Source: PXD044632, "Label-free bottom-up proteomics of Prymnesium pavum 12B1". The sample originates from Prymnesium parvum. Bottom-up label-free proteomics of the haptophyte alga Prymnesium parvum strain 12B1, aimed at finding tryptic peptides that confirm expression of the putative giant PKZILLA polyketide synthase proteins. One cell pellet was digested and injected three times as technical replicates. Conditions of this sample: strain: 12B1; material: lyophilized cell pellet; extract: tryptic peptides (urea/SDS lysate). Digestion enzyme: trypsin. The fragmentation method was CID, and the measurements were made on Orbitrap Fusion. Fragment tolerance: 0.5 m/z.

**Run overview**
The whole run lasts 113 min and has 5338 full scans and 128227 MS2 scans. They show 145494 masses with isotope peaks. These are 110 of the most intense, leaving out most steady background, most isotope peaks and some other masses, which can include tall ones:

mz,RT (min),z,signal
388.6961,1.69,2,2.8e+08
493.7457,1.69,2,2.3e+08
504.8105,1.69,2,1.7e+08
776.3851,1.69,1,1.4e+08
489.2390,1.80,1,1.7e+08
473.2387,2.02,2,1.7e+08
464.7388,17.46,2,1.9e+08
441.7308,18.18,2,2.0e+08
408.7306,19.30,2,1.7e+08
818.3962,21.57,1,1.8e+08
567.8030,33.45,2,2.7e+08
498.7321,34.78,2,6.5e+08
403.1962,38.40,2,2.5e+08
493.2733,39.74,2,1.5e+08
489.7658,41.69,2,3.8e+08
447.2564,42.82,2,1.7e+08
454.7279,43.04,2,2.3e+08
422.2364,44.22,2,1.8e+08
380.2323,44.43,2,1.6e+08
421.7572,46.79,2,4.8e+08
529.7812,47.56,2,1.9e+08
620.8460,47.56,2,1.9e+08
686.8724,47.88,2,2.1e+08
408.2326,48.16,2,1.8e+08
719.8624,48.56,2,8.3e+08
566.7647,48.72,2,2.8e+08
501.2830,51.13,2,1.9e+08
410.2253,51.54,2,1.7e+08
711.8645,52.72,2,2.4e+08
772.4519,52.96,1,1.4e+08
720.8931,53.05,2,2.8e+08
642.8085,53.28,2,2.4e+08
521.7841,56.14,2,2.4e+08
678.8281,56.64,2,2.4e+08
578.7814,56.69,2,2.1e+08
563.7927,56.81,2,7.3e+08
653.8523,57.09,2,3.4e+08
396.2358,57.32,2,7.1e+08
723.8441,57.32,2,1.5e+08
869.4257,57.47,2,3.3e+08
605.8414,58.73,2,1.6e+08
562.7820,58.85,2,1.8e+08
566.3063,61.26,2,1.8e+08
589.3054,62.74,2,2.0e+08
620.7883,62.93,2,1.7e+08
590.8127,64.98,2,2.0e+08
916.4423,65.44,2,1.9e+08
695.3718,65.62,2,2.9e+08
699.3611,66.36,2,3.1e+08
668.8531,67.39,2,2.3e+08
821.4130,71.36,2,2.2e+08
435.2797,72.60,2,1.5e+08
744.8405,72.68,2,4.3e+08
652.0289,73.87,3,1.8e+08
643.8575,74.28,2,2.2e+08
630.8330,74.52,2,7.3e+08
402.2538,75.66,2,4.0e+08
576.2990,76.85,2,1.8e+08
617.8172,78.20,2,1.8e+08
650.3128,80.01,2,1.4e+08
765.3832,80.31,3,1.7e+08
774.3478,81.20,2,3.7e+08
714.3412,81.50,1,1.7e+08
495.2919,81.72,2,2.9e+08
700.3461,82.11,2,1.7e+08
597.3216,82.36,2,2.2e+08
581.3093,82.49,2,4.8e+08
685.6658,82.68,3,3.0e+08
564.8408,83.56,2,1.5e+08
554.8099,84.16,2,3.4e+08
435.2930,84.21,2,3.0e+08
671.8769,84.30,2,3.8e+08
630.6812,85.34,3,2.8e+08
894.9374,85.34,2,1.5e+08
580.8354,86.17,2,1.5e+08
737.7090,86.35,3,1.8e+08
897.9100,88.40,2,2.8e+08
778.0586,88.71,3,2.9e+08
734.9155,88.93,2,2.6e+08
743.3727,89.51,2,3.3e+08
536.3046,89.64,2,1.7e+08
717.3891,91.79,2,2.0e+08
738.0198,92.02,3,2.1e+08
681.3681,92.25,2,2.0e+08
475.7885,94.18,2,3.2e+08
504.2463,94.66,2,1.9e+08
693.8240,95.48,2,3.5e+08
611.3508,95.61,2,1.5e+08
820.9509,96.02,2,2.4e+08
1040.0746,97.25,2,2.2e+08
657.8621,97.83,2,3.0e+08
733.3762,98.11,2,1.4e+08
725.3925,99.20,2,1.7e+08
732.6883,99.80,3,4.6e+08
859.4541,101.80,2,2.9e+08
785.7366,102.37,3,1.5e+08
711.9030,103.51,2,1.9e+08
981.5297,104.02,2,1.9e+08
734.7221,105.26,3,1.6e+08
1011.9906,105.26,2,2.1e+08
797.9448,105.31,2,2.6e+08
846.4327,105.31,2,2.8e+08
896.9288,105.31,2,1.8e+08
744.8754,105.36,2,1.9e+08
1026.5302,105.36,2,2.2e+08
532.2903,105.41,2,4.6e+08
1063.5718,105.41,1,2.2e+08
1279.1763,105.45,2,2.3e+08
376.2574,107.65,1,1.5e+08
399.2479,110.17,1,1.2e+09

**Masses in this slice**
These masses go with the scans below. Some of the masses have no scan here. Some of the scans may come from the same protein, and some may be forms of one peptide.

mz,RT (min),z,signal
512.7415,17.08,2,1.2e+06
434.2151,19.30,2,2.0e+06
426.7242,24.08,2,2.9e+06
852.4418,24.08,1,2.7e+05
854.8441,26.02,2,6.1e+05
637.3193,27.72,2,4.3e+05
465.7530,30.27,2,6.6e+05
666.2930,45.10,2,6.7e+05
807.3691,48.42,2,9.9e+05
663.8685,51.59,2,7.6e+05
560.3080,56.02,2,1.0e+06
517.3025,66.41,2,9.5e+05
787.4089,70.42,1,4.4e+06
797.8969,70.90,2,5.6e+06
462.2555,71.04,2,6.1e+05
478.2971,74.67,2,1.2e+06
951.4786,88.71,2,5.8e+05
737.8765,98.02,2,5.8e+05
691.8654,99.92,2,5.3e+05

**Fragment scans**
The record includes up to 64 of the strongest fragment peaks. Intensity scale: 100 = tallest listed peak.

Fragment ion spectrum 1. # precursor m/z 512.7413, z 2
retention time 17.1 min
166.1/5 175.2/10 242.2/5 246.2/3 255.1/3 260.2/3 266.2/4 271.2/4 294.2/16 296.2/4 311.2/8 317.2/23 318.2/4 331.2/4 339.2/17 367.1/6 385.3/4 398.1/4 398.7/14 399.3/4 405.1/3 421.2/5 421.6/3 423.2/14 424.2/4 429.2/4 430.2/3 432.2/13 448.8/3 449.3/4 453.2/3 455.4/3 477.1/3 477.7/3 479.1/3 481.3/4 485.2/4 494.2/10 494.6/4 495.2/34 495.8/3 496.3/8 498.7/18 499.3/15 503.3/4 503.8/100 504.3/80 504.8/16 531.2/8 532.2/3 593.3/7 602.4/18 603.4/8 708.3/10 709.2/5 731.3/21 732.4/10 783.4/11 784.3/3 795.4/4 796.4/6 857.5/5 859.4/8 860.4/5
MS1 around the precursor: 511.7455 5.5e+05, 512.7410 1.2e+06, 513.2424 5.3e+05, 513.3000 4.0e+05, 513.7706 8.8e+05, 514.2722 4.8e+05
Labelled peaks: nothing assigned
Putative peptide: no reliable match

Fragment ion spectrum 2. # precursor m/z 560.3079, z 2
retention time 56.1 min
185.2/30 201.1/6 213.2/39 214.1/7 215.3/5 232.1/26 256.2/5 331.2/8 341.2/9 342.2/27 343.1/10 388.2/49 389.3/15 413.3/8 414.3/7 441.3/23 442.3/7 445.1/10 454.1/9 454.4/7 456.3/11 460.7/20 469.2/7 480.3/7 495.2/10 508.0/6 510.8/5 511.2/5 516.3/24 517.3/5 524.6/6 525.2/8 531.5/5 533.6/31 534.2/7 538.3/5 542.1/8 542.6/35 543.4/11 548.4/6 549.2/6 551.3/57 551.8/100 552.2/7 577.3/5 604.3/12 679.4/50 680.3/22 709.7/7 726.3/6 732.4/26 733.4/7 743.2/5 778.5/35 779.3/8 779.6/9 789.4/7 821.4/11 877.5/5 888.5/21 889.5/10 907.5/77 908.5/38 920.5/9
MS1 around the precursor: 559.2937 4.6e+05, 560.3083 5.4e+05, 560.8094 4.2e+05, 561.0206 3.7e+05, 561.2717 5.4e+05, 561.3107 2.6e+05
Labelled peaks: 185.2: a2; 213.2: b2; 232.1: y2; 331.2: y3; 342.2: b3; 388.2: y4; 389.3: y4+i; 413.3: a4; 441.3: b4; 442.3: b4+i; 454.4: y8(2+); 510.8: y9(2+); 516.3: y5; 517.3: y5+i; 551.3: precursor-18(2+); 604.3: b5; 679.4: y6; 680.3: y6+i; 732.4: b6; 733.4: b6+i; 778.5: y7; 779.3: y7+i; 789.4: b7; 888.5: b8; 907.5: y8; 908.5: y8+i
Putative peptide: VIEVYQGVGR
Estimated probability: 99%
Alternative assignments: -
Source protein: Bystin (AB1Y20_019335, A0AB34JUQ0)

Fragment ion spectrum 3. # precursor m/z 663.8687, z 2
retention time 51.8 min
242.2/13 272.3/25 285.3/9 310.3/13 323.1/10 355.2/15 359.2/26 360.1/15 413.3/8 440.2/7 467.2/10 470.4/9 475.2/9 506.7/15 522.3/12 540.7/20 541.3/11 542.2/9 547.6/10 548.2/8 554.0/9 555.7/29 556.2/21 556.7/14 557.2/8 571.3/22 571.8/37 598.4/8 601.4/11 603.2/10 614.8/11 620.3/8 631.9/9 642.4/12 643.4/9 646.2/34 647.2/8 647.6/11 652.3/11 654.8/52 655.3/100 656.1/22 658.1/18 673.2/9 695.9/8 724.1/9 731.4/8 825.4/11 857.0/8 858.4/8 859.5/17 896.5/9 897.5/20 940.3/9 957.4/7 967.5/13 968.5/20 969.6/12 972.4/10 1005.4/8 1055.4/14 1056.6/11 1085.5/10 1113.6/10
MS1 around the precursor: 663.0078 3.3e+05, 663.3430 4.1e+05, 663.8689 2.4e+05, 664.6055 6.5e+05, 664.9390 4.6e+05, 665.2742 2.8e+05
Labelled peaks: 242.2: b2; 359.2: y3; 413.3: y4-17; 598.4: b6; 655.3: precursor-18(2+); 858.4: y8; 897.5: b9; 957.4: y9; 968.5: b10; 969.6: b10+i; 1085.5: y11
Putative peptide: LKGAVEDPSAALR
Estimated probability: 80%
Alternative assignments: LQLLQQQEAQK (10%)
More than one peptide fits the precursor and some of the fragments.
Source protein: Centrosomal protein of 162 kDa (AB1Y20_002646, A0AB34JBS1), if the peptide is right

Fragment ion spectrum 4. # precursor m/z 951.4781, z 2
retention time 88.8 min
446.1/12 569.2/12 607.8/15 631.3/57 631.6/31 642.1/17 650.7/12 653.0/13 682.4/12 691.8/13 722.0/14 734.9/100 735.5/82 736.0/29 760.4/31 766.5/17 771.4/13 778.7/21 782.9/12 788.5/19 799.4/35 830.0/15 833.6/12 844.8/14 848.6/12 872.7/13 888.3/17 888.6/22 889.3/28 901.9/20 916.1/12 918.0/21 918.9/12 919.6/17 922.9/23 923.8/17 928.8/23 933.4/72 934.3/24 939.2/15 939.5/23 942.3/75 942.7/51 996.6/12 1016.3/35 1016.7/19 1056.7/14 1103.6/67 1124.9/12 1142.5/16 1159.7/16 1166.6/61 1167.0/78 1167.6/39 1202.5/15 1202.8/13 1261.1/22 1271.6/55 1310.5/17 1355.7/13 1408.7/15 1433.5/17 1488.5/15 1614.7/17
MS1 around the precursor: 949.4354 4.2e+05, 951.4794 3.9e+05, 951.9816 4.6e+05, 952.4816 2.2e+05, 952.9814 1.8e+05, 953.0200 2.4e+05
Labelled peaks: 569.2: b5-18; 631.3: y5; 682.4: b6-18; 760.4: y6; 771.4: a7; 799.4: b7; 888.6: y7; 942.3: precursor-18(2+); 996.6: b10-18; 1016.3: y9; 1103.6: y10; 1142.5: b11; 1202.5: y11; 1271.6: b12; 1614.7: b15
Putative peptide: EAEQEIVSGAQEPFVIR
Estimated probability: 90%
Alternative assignments: -
Source protein: PH domain-containing protein (AB1Y20_011736, A0AB34IHD9)

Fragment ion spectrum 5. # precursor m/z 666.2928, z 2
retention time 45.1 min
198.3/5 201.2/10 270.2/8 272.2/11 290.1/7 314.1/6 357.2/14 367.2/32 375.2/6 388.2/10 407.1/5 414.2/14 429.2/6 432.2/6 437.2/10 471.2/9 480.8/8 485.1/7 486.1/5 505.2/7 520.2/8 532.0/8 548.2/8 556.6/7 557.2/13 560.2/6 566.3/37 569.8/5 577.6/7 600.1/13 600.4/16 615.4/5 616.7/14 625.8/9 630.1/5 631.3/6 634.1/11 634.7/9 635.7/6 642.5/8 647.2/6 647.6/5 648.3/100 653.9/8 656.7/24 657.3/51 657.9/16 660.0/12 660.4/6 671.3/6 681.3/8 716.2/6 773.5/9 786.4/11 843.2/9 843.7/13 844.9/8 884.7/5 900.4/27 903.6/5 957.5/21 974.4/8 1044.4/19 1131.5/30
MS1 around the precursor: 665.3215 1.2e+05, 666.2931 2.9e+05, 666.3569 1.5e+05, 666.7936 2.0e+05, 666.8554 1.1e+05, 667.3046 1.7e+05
Labelled peaks: 201.2: b2; 270.2: b3-18; 272.2: y2-18; 290.1: y2; 357.2: b4-18; 375.2: b4; 414.2: b5-18; 432.2: b5; 437.2: y3; 471.2: b6-18; 566.3: y11(2+); 600.4: y4; 616.7: y12(2+); 657.3: precursor-18(2+); 671.3: y5; 786.4: y6; 843.2: y7; 900.4: y8; 957.5: y9; 1044.4: y10; 1131.5: y11
Putative peptide: VTSSGGGDAYFDR
Estimated probability: 99%
Alternative assignments: -
Source protein: Non-structural maintenance of chromosomes element 4 (AB1Y20_004193, A0AB34J9S5)

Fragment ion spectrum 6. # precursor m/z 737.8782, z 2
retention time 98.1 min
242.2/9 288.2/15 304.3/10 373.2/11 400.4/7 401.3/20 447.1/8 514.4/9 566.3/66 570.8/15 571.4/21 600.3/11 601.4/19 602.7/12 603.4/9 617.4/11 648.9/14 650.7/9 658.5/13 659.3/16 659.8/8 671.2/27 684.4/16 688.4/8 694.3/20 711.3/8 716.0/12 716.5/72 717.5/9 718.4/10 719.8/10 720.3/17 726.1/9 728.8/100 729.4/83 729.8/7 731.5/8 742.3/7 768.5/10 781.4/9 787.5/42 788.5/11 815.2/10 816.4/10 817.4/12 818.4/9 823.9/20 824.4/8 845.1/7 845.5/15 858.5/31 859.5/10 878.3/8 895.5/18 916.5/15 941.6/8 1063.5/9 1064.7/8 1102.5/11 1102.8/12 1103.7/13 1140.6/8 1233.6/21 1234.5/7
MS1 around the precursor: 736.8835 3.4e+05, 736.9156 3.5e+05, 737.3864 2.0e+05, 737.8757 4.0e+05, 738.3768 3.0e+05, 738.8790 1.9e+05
Labelled peaks: 242.2: b2; 288.2: y2; 373.2: b3; 401.3: y3; 514.4: y4; 600.3: b5-17; 601.4: y5; 617.4: b5 or y11(2+); 671.2: b6-17; 688.4: b6; 716.5: y6; 717.5: y6+i; 728.8: precursor-18(2+); 731.5: a7; 742.3: b7-17; 787.5: y7; 788.5: y7+i; 858.5: y8; 859.5: y8+i; 1102.5: y10; 1233.6: y11; 1234.5: y11+i
Putative peptide: QLMDEAADSILLR
Estimated probability: 99%
Alternative assignments: -
Source protein: ABC transporter domain-containing protein (AB1Y20_022563, A0AB34JHY1)

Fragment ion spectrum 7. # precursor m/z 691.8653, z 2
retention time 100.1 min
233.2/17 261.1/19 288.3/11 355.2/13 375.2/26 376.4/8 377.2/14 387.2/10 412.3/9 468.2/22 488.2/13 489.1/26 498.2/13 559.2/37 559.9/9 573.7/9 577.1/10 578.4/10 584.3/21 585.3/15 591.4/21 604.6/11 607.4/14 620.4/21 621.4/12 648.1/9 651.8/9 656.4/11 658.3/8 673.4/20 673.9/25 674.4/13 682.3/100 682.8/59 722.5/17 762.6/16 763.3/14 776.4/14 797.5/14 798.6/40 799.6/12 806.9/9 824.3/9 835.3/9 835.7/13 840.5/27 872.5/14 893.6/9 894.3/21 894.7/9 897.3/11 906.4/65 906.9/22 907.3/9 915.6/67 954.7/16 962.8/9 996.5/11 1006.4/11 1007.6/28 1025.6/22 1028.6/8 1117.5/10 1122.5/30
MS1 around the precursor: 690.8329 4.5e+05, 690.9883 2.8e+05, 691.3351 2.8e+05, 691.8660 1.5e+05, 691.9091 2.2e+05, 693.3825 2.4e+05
Labelled peaks: 233.2: a2; 261.1: b2; 288.3: y2; 387.2: y3; 607.4: y5; 682.8: precursor-18(2+); 722.5: y6; 776.4: b7; 835.3: y7; 906.4: y8; 996.5: b9; 1122.5: y10
Putative peptide: FLSEALDGYVLR
Estimated probability: 99%
Alternative assignments: -
Source protein: ABC transporter domain-containing protein (AB1Y20_022563, A0AB34JHY1)

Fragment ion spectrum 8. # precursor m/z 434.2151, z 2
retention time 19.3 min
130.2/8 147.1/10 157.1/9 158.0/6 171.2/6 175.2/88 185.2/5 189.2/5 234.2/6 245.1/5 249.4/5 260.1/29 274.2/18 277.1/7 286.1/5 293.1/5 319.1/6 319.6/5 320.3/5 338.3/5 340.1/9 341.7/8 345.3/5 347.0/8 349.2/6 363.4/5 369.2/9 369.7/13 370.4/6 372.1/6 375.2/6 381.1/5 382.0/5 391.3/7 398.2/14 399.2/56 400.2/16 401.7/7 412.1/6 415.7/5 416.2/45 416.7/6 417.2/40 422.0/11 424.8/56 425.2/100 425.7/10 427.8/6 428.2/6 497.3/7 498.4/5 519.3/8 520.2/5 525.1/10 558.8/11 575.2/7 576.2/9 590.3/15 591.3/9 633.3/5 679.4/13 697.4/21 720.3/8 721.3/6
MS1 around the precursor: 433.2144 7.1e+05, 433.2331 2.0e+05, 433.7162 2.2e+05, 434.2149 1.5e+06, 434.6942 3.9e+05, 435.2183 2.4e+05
Labelled peaks: nothing assigned
Putative peptide: none found

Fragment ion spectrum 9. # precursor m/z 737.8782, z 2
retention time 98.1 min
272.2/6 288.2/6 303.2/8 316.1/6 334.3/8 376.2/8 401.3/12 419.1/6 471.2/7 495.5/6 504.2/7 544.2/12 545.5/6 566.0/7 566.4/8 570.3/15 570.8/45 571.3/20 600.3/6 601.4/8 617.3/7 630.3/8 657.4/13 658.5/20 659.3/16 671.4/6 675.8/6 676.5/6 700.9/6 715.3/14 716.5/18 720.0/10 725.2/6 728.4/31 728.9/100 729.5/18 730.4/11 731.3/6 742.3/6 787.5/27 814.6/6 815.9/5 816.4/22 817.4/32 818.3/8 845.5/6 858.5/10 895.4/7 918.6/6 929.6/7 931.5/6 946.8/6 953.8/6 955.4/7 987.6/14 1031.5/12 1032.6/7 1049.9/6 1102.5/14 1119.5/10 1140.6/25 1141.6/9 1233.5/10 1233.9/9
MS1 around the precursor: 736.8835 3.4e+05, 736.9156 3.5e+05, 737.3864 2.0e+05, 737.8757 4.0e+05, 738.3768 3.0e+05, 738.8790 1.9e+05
The same precursor as scan 6 and at about the same time. Shared peaks include scan 6's y2, y3, y5, y6, y7, y8, y10 and y11.
Labelled peaks: 288.2: y2; 401.3: y3; 471.2: b4-17; 600.3: b5-17; 601.4: y5; 617.3: b5; 671.4: b6-17; 716.5: y6; 728.9: precursor-18(2+); 742.3: b7-17; 787.5: y7; 858.5: y8; 987.6: y9; 1102.5: y10; 1233.5: y11
Putative peptide: QLMDEAADSILLR
Estimated probability: 99%
Alternative assignments: -
Source protein: ABC transporter domain-containing protein (AB1Y20_022563, A0AB34JHY1)

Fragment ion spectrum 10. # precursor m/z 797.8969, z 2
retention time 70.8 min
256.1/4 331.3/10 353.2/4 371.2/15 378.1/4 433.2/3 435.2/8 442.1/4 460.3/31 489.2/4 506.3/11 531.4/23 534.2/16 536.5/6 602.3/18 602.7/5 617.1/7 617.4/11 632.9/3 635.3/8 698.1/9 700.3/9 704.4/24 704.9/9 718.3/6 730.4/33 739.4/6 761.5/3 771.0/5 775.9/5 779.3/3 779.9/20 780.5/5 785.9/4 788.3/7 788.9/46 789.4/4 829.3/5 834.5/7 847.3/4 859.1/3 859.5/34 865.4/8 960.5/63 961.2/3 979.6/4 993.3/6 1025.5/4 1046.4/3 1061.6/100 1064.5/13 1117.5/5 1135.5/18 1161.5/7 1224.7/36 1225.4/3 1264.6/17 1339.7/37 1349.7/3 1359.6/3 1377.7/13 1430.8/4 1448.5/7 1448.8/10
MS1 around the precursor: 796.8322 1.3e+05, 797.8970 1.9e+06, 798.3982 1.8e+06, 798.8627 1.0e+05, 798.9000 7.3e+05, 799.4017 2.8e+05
Labelled peaks: 256.1: b3; 331.3: y3; 353.2: b4-18; 371.2: b4; 460.3: y4; 506.3: a5; 531.4: y5; 534.2: b5; 602.3: y6; 617.4: b6-18; 635.3: b6; 718.3: b7-18; 730.4: y7; 788.9: precursor-18(2+); 859.5: y8; 865.4: b8; 960.5: y9; 993.3: b9; 1046.4: b10-18; 1061.6: y10; 1064.5: b10; 1117.5: b11-18; 1135.5: b11; 1224.7: y11; 1264.6: b12; 1339.7: y12; 1349.7: a13; 1359.6: b13-18; 1377.7: b13; 1430.8: b14-18; 1448.8: b14
Putative peptide: VGVDYTTEQAAELAK
Estimated probability: 99%
Alternative assignments: -
Source protein: Endoribonuclease L-PSP/chorismate mutase-like domain-containing protein (AB1Y20_013711, A0AB34IFV5)

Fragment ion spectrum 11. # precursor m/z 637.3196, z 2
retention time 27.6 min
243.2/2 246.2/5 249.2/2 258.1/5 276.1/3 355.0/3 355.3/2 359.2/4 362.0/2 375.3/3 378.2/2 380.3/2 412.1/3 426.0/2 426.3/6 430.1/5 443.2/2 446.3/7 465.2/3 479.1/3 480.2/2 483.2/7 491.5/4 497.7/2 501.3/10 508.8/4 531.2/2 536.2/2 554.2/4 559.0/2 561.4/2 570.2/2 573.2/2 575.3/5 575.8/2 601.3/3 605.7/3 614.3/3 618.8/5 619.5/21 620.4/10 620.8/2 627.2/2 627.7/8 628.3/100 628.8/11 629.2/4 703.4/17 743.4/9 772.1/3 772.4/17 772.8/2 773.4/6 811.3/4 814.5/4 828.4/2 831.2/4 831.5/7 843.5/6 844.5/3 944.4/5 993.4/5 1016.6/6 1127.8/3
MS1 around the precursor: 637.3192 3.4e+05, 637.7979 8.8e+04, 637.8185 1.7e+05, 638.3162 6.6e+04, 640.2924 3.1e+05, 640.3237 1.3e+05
Labelled peaks: 246.2: y2; 258.1: b2; 359.2: y3; 443.2: b5; 446.3: y4; 508.8: y10(2+); 554.2: b6-17; 575.3: y5; 628.3: precursor-18(2+); 703.4: y6; 811.3: b8-17; 814.5: y7-17; 828.4: b8; 831.5: y7; 1016.6: y10
Putative peptide: QEGGAQQESLVK
Estimated probability: 99%
Alternative assignments: -
Source protein: Uncharacterized protein (AB1Y20_022442, A0AB34JGB2)

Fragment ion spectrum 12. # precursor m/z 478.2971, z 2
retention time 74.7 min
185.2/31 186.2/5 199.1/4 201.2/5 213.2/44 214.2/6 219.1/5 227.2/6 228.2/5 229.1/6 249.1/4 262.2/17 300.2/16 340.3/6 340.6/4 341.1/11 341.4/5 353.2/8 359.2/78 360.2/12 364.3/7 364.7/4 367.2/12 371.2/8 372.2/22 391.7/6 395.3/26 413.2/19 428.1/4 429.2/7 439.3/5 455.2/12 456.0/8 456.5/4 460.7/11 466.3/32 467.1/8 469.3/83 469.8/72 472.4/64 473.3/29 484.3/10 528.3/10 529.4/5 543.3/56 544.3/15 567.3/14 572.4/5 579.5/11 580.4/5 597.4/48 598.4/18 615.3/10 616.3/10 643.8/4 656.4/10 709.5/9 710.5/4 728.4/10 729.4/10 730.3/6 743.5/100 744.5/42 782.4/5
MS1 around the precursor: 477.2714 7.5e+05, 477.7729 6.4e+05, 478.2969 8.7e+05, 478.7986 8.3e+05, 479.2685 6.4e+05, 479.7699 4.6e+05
Labelled peaks: 185.2: a2; 213.2: b2; 262.2: y2; 300.2: b3; 359.2: y3; 360.2: y3+i; 372.2: y7(2+); 395.3: b4-18; 413.2: b4; 455.2: y4-17; 469.3: precursor-18(2+); 472.4: y4; 484.3: b5; 543.3: y5; 544.3: y5+i; 579.5: b6-18; 580.4: b6-18+i; 597.4: b6; 598.4: b6+i; 656.4: y6; 743.5: y7; 744.5: y7+i
Putative peptide: VLSLAIPSR
Estimated probability: 99%
Alternative assignments: -
Source protein: ABC transporter domain-containing protein (AB1Y20_022563, A0AB34JHY1)

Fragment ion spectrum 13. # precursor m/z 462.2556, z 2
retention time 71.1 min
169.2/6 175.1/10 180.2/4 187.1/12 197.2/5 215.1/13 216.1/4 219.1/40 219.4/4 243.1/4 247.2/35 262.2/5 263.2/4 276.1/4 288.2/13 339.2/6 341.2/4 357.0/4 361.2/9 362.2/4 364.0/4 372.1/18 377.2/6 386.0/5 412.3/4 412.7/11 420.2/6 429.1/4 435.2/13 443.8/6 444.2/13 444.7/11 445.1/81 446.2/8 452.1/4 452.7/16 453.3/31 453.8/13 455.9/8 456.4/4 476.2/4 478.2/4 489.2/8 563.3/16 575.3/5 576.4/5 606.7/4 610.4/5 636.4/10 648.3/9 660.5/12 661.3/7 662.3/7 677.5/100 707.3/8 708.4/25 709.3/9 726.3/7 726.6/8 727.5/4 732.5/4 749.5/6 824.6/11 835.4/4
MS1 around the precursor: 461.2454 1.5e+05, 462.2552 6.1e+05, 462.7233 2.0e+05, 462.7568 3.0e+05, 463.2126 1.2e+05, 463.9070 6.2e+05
Labelled peaks: 175.1: y1; 219.1: a2; 247.2: b2; 288.2: y2; 339.2: y5(2+); 361.2: b3; 412.7: y6(2+); 435.2: y3; 453.3: precursor-18(2+); 489.2: b4; 563.3: y4; 636.4: b5; 677.5: y5; 749.5: b6; 824.6: y6
Putative peptide: VFNQFLR
Estimated probability: 99%
Alternative assignments: -
Source protein: Uncharacterized protein (AB1Y20_023552, A0AB34JFS5)

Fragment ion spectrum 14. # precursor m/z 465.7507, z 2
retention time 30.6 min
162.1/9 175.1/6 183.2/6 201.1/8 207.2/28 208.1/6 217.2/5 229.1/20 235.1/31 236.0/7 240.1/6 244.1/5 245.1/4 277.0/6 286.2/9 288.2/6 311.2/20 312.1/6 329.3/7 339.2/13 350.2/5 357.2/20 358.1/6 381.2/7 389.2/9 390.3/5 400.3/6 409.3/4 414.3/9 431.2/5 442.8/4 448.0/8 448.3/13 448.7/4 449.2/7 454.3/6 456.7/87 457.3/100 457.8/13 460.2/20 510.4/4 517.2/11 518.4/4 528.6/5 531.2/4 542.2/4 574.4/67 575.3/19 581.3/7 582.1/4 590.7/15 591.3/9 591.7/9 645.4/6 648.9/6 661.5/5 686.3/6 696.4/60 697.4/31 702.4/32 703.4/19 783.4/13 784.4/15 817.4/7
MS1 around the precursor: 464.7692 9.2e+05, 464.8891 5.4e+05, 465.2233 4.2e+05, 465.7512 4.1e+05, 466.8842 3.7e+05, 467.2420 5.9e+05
Labelled peaks: 175.1: y1; 201.1: a2; 229.1: b2; 286.2: b3; 288.2: y2; 329.3: a4; 339.2: b4-18; 357.2: b4; 358.1: b4+i; 389.2: y3; 414.3: b5; 456.7: precursor-18(2+); 460.2: y4; 517.2: y5; 574.4: y6; 575.3: y6+i; 645.4: y7; 702.4: y8; 703.4: y8+i; 817.4: y9
Putative peptide: LDGAGGATLR
Estimated probability: 99%
Alternative assignments: -
Source protein: ABC transporter domain-containing protein (AB1Y20_022563, A0AB34JHY1)

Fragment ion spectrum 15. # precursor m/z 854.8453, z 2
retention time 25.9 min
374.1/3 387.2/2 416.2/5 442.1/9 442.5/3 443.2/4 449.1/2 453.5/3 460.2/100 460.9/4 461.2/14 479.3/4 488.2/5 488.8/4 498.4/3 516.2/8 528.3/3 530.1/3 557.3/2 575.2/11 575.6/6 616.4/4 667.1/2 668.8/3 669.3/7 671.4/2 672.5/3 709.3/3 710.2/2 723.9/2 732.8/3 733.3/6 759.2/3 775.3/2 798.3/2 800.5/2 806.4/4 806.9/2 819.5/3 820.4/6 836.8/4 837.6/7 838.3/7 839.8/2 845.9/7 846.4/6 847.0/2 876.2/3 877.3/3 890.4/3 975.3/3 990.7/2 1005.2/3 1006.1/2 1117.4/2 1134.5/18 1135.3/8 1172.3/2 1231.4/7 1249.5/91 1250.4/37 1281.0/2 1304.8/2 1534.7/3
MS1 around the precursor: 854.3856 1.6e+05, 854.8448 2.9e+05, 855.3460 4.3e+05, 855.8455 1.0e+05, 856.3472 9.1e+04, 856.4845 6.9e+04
Labelled peaks: 374.1: b3; 442.1: y4-18; 460.2: y4; 488.2: y8(2+); 530.1: b5-18; 557.3: y5-18; 575.2: y5; 845.9: precursor-18(2+); 975.3: y8; 1117.4: b10-17; 1134.5: b10; 1135.3: b10+i; 1249.5: b11; 1250.4: b11+i; 1534.7: b14
Putative peptide: [Acetyl]-SDESSADERDDPTSR
Estimated probability: 98%
Alternative assignments: -
Source protein: Uncharacterized protein (AB1Y20_023552, A0AB34JFS5)

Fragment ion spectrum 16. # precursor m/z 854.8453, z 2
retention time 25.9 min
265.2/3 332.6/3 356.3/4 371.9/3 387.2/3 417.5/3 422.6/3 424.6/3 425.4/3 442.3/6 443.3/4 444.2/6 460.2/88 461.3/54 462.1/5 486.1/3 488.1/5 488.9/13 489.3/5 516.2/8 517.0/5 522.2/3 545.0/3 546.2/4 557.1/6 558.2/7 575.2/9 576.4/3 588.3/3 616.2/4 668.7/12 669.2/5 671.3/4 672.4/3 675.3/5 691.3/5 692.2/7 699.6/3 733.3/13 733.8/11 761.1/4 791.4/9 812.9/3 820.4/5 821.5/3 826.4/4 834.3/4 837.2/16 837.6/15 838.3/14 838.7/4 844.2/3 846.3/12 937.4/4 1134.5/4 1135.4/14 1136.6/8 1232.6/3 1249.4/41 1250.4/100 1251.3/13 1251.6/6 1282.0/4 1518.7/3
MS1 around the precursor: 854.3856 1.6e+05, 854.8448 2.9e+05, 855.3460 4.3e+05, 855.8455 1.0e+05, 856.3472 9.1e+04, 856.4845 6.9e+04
The same precursor as scan 15 and at about the same time. Recurring here: that scan's b10, b11, y4 and y5.
Labelled peaks: 442.3: y4-18; 460.2: y4; 558.2: y5-17; 575.2: y5; 576.4: y5+i; 668.7: y12(2+); 733.3: y13(2+); 1134.5: b10; 1249.4: b11
Putative peptide: [Acetyl]-SDESSADERDDPTSR
Estimated probability: 99%
Alternative assignments: -
Source protein: Uncharacterized protein (AB1Y20_023552, A0AB34JFS5)

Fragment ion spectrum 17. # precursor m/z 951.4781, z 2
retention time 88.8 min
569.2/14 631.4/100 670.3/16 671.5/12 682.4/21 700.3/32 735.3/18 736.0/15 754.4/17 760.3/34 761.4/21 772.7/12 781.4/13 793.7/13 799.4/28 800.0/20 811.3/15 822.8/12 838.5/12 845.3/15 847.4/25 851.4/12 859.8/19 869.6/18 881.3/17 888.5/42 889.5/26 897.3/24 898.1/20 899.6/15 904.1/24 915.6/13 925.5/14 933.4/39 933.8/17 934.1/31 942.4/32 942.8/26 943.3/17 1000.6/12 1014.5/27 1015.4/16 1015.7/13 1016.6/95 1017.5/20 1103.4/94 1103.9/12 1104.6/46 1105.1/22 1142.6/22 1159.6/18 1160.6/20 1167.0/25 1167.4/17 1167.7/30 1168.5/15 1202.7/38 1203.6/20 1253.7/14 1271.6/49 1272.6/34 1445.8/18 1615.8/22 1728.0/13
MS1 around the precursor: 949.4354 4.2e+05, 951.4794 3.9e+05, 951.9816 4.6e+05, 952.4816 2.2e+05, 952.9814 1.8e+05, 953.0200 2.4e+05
The same precursor as scan 4 and at about the same time. Shared peaks include scan 4's b11, b12, y5, y6, y7, y9, y10 and y11.
Labelled peaks: 569.2: b5-18; 631.4: y5; 700.3: b6; 760.3: y6; 761.4: y6+i; 781.4: b7-18; 799.4: b7; 851.4: y15(2+); 888.5: y7; 889.5: y7+i; 925.5: b9-18; 942.4: precursor-18(2+); 1014.5: b10; 1015.4: b10+i; 1016.6: y9; 1017.5: y9+i; 1103.4: y10; 1142.6: b11; 1202.7: y11; 1203.6: y11+i; 1271.6: b12; 1272.6: b12+i; 1728.0: b16
Putative peptide: EAEQEIVSGAQEPFVIR
Estimated probability: 99%
Alternative assignments: -
Source protein: PH domain-containing protein (AB1Y20_011736, A0AB34IHD9)

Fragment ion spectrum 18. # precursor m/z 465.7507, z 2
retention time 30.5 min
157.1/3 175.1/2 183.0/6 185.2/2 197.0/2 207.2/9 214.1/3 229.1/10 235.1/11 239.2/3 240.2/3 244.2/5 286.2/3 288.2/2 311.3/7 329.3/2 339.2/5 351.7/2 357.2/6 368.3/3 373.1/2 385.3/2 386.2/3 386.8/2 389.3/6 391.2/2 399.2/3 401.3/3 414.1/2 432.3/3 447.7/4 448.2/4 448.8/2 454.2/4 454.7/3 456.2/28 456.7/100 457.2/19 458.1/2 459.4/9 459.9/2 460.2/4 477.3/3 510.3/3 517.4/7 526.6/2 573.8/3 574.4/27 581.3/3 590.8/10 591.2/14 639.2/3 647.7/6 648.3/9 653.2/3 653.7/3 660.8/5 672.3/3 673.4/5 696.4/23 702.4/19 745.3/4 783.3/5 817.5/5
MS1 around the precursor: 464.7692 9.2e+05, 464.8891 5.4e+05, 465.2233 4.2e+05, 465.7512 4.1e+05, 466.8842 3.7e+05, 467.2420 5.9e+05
The same precursor as scan 14 and at about the same time. The peaks in common include that scan's b5, y1, y2, y3, y5, y6, y8 and y9.
Labelled peaks: 157.1: y1-18; 175.1: y1; 229.1: b2; 286.2: b3; 288.2: y2; 339.2: b4-18; 357.2: b4; 386.2: a5; 389.3: y3; 414.1: b5; 456.7: precursor-18(2+); 517.4: y5; 574.4: y6; 702.4: y8; 817.5: y9
Putative peptide: LDGAGGATLR
Estimated probability: 99%
Alternative assignments: -
Source protein: ABC transporter domain-containing protein (AB1Y20_022563, A0AB34JHY1)

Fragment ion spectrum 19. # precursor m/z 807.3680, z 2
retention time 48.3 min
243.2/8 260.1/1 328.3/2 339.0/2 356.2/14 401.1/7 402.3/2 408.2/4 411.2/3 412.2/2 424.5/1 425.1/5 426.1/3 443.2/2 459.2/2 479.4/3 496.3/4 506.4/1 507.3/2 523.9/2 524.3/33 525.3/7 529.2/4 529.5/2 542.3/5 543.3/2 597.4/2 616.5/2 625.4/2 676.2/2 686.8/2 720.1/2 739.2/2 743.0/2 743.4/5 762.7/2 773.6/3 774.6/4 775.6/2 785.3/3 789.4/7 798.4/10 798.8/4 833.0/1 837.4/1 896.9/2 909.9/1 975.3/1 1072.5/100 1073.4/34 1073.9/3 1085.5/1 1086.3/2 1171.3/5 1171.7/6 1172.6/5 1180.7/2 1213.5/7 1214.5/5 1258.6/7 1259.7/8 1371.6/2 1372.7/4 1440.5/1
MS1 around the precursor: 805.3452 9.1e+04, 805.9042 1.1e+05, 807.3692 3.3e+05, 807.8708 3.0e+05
Labelled peaks: 243.2: b2; 339.0: b3-17; 356.2: b3; 401.1: y3; 402.3: y3+i; 425.1: b4-18; 443.2: b4; 524.3: b5-18; 529.2: y4; 542.3: b5; 543.3: b5+i; 773.6: y6; 798.4: precursor-18(2+); 1072.5: y9; 1073.4: y9+i; 1085.5: b10; 1171.7: y10; 1172.6: y10+i; 1213.5: b11; 1214.5: b11+i; 1258.6: y11; 1371.6: y12
Putative peptide: NQLSVPSDDEQPER
Estimated probability: 99%
Alternative assignments: -
Source protein: ADP,ATP carrier protein (AB1Y20_008189, A0AB34IVR6)

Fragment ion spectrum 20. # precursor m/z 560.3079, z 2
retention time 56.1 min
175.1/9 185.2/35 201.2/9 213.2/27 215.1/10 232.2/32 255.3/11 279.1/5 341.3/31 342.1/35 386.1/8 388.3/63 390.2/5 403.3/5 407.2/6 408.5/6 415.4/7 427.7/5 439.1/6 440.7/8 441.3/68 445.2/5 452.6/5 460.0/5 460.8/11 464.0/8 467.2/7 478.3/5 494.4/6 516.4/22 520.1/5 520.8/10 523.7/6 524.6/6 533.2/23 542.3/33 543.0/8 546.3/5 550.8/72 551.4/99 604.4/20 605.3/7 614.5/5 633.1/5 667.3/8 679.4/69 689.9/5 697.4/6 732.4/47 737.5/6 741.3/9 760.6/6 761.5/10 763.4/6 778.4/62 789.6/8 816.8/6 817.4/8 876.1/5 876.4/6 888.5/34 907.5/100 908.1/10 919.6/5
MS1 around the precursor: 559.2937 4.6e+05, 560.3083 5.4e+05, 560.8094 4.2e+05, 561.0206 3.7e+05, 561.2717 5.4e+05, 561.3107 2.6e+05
Same precursor as scan 2 and at about the same time. Recurring here: that scan's b7, b8, y2, y4, y5, y6, y7 and y8.
Labelled peaks: 175.1: y1; 185.2: a2; 213.2: b2; 215.1: y2-17; 232.2: y2; 342.1: b3; 388.3: y4; 441.3: b4; 516.4: y5; 551.4: precursor-18(2+); 604.4: b5; 605.3: b5+i; 679.4: y6; 732.4: b6; 761.5: y7-17 or a7; 778.4: y7; 789.6: b7; 888.5: b8; 907.5: y8
Putative peptide: VIEVYQGVGR
Estimated probability: 99%
Alternative assignments: -
Source protein: Bystin (AB1Y20_019335, A0AB34JUQ0)

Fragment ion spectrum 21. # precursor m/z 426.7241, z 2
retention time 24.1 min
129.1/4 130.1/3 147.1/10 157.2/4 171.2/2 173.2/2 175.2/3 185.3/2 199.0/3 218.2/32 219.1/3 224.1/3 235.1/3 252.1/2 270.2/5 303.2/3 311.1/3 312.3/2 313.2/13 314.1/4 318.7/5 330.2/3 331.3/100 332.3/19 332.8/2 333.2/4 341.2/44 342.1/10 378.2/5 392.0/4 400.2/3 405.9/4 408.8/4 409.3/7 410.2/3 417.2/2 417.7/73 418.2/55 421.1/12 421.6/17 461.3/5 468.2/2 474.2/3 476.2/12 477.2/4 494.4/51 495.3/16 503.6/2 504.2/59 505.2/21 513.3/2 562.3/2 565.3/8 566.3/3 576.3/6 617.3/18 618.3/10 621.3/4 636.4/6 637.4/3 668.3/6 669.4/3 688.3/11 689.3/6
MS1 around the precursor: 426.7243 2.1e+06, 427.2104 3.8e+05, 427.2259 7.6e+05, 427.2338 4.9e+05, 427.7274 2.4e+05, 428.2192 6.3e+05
Labelled peaks: 129.1: y1-18; 147.1: y1; 199.0: b2-18; 218.2: y2; 270.2: b3-18; 313.2: y3-18; 331.3: y3; 341.2: b4-18; 417.7: precursor-18(2+); 494.4: y4; 495.3: y4+i; 504.2: b5-18; 505.2: b5-18+i; 565.3: y5; 566.3: y5+i; 617.3: b6-18; 618.3: b6-18+i; 636.4: y6; 637.4: y6+i; 688.3: b7-18; 689.3: b7-18+i
Putative peptide: ESAAYLAK
Estimated probability: 99%
Alternative assignments: -
Source protein: ADP,ATP carrier protein (AB1Y20_008189, A0AB34IVR6)

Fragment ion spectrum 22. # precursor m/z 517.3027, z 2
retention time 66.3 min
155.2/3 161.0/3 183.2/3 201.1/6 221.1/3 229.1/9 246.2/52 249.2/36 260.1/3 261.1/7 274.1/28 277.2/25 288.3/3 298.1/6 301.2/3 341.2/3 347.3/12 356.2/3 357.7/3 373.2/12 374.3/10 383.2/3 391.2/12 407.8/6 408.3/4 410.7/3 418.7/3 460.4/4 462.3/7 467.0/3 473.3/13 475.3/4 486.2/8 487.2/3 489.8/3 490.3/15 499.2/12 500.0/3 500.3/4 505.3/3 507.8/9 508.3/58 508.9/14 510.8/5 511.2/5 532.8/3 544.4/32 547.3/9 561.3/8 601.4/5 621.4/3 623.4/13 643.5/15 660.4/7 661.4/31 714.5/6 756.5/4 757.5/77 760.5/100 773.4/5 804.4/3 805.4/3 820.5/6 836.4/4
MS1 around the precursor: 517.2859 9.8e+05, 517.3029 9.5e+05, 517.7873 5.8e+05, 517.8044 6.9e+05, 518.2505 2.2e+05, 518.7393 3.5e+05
Labelled peaks: 249.2: a2; 261.1: y2; 277.2: b2; 356.2: y3-18; 373.2: b3-18; 391.2: b3; 462.3: a4; 473.3: y4; 490.3: b4; 508.3: precursor-18(2+); 544.4: y5; 561.3: b5; 643.5: y6; 660.4: b6; 756.5: b7-17; 757.5: y7; 773.4: b7
Putative peptide: YINVAVLNK
Estimated probability: 99%
Alternative assignments: -
Source protein: ADP,ATP carrier protein (AB1Y20_008189, A0AB34IVR6)

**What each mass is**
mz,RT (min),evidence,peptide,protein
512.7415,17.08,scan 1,unassigned,-
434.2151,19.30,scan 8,unassigned,-
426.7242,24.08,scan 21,ESAAYLAK,"ADP,ATP carrier protein (A0AB34IVR6)"
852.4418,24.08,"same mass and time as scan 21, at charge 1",ESAAYLAK,"ADP,ATP carrier protein (A0AB34IVR6)"
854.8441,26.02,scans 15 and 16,[Acetyl]-SDESSADERDDPTSR,Uncharacterized protein (A0AB34JFS5)
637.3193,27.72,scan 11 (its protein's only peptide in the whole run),QEGGAQQESLVK,Uncharacterized protein (A0AB34JGB2) (rests on one peptide)
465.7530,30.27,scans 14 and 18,LDGAGGATLR,ABC transporter domain-containing protein (A0AB34JHY1)
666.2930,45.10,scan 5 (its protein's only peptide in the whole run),VTSSGGGDAYFDR,Non-structural maintenance of chromosomes element 4 (A0AB34J9S5) (rests on one peptide)
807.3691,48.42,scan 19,NQLSVPSDDEQPER,"ADP,ATP carrier protein (A0AB34IVR6)"
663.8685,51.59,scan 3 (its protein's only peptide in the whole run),LKGAVEDPSAALR (uncertain),"Centrosomal protein of 162 kDa (A0AB34JBS1), if the peptide is right (rests on one peptide)"
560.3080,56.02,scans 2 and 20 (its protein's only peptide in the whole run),VIEVYQGVGR,Bystin (A0AB34JUQ0) (rests on one peptide)
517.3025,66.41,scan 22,YINVAVLNK,"ADP,ATP carrier protein (A0AB34IVR6)"
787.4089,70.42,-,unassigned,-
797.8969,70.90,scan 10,VGVDYTTEQAAELAK,Endoribonuclease L-PSP/chorismate mutase-like domain-containing protein (A0AB34IFV5)
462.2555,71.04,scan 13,VFNQFLR,Uncharacterized protein (A0AB34JFS5)
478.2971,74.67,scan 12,VLSLAIPSR,ABC transporter domain-containing protein (A0AB34JHY1)
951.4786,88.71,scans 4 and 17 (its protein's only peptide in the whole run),EAEQEIVSGAQEPFVIR,PH domain-containing protein (A0AB34IHD9) (rests on one peptide)
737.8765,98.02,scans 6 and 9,QLMDEAADSILLR,ABC transporter domain-containing protein (A0AB34JHY1)
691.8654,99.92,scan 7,FLSEALDGYVLR,ABC transporter domain-containing protein (A0AB34JHY1)

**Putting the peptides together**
- Scans 6, 7, 9, 12, 14 and 18: 4 peptides of ABC transporter domain-containing protein (AB1Y20_022563, A0AB34JHY1). These scans cover residues 72-80, 289-301, 310-321 and 619-628 of its 649 residues.
- Scans 13, 15 and 16: 2 peptides of Uncharacterized protein (AB1Y20_023552, A0AB34JFS5). These scans cover residues 2-16 and 491-497 of its 538 residues.
- Scans 19, 21 and 22: 3 peptides of ADP,ATP carrier protein (AB1Y20_008189, A0AB34IVR6). These scans cover residues 43-56, 293-301 and 326-333 of its 553 residues.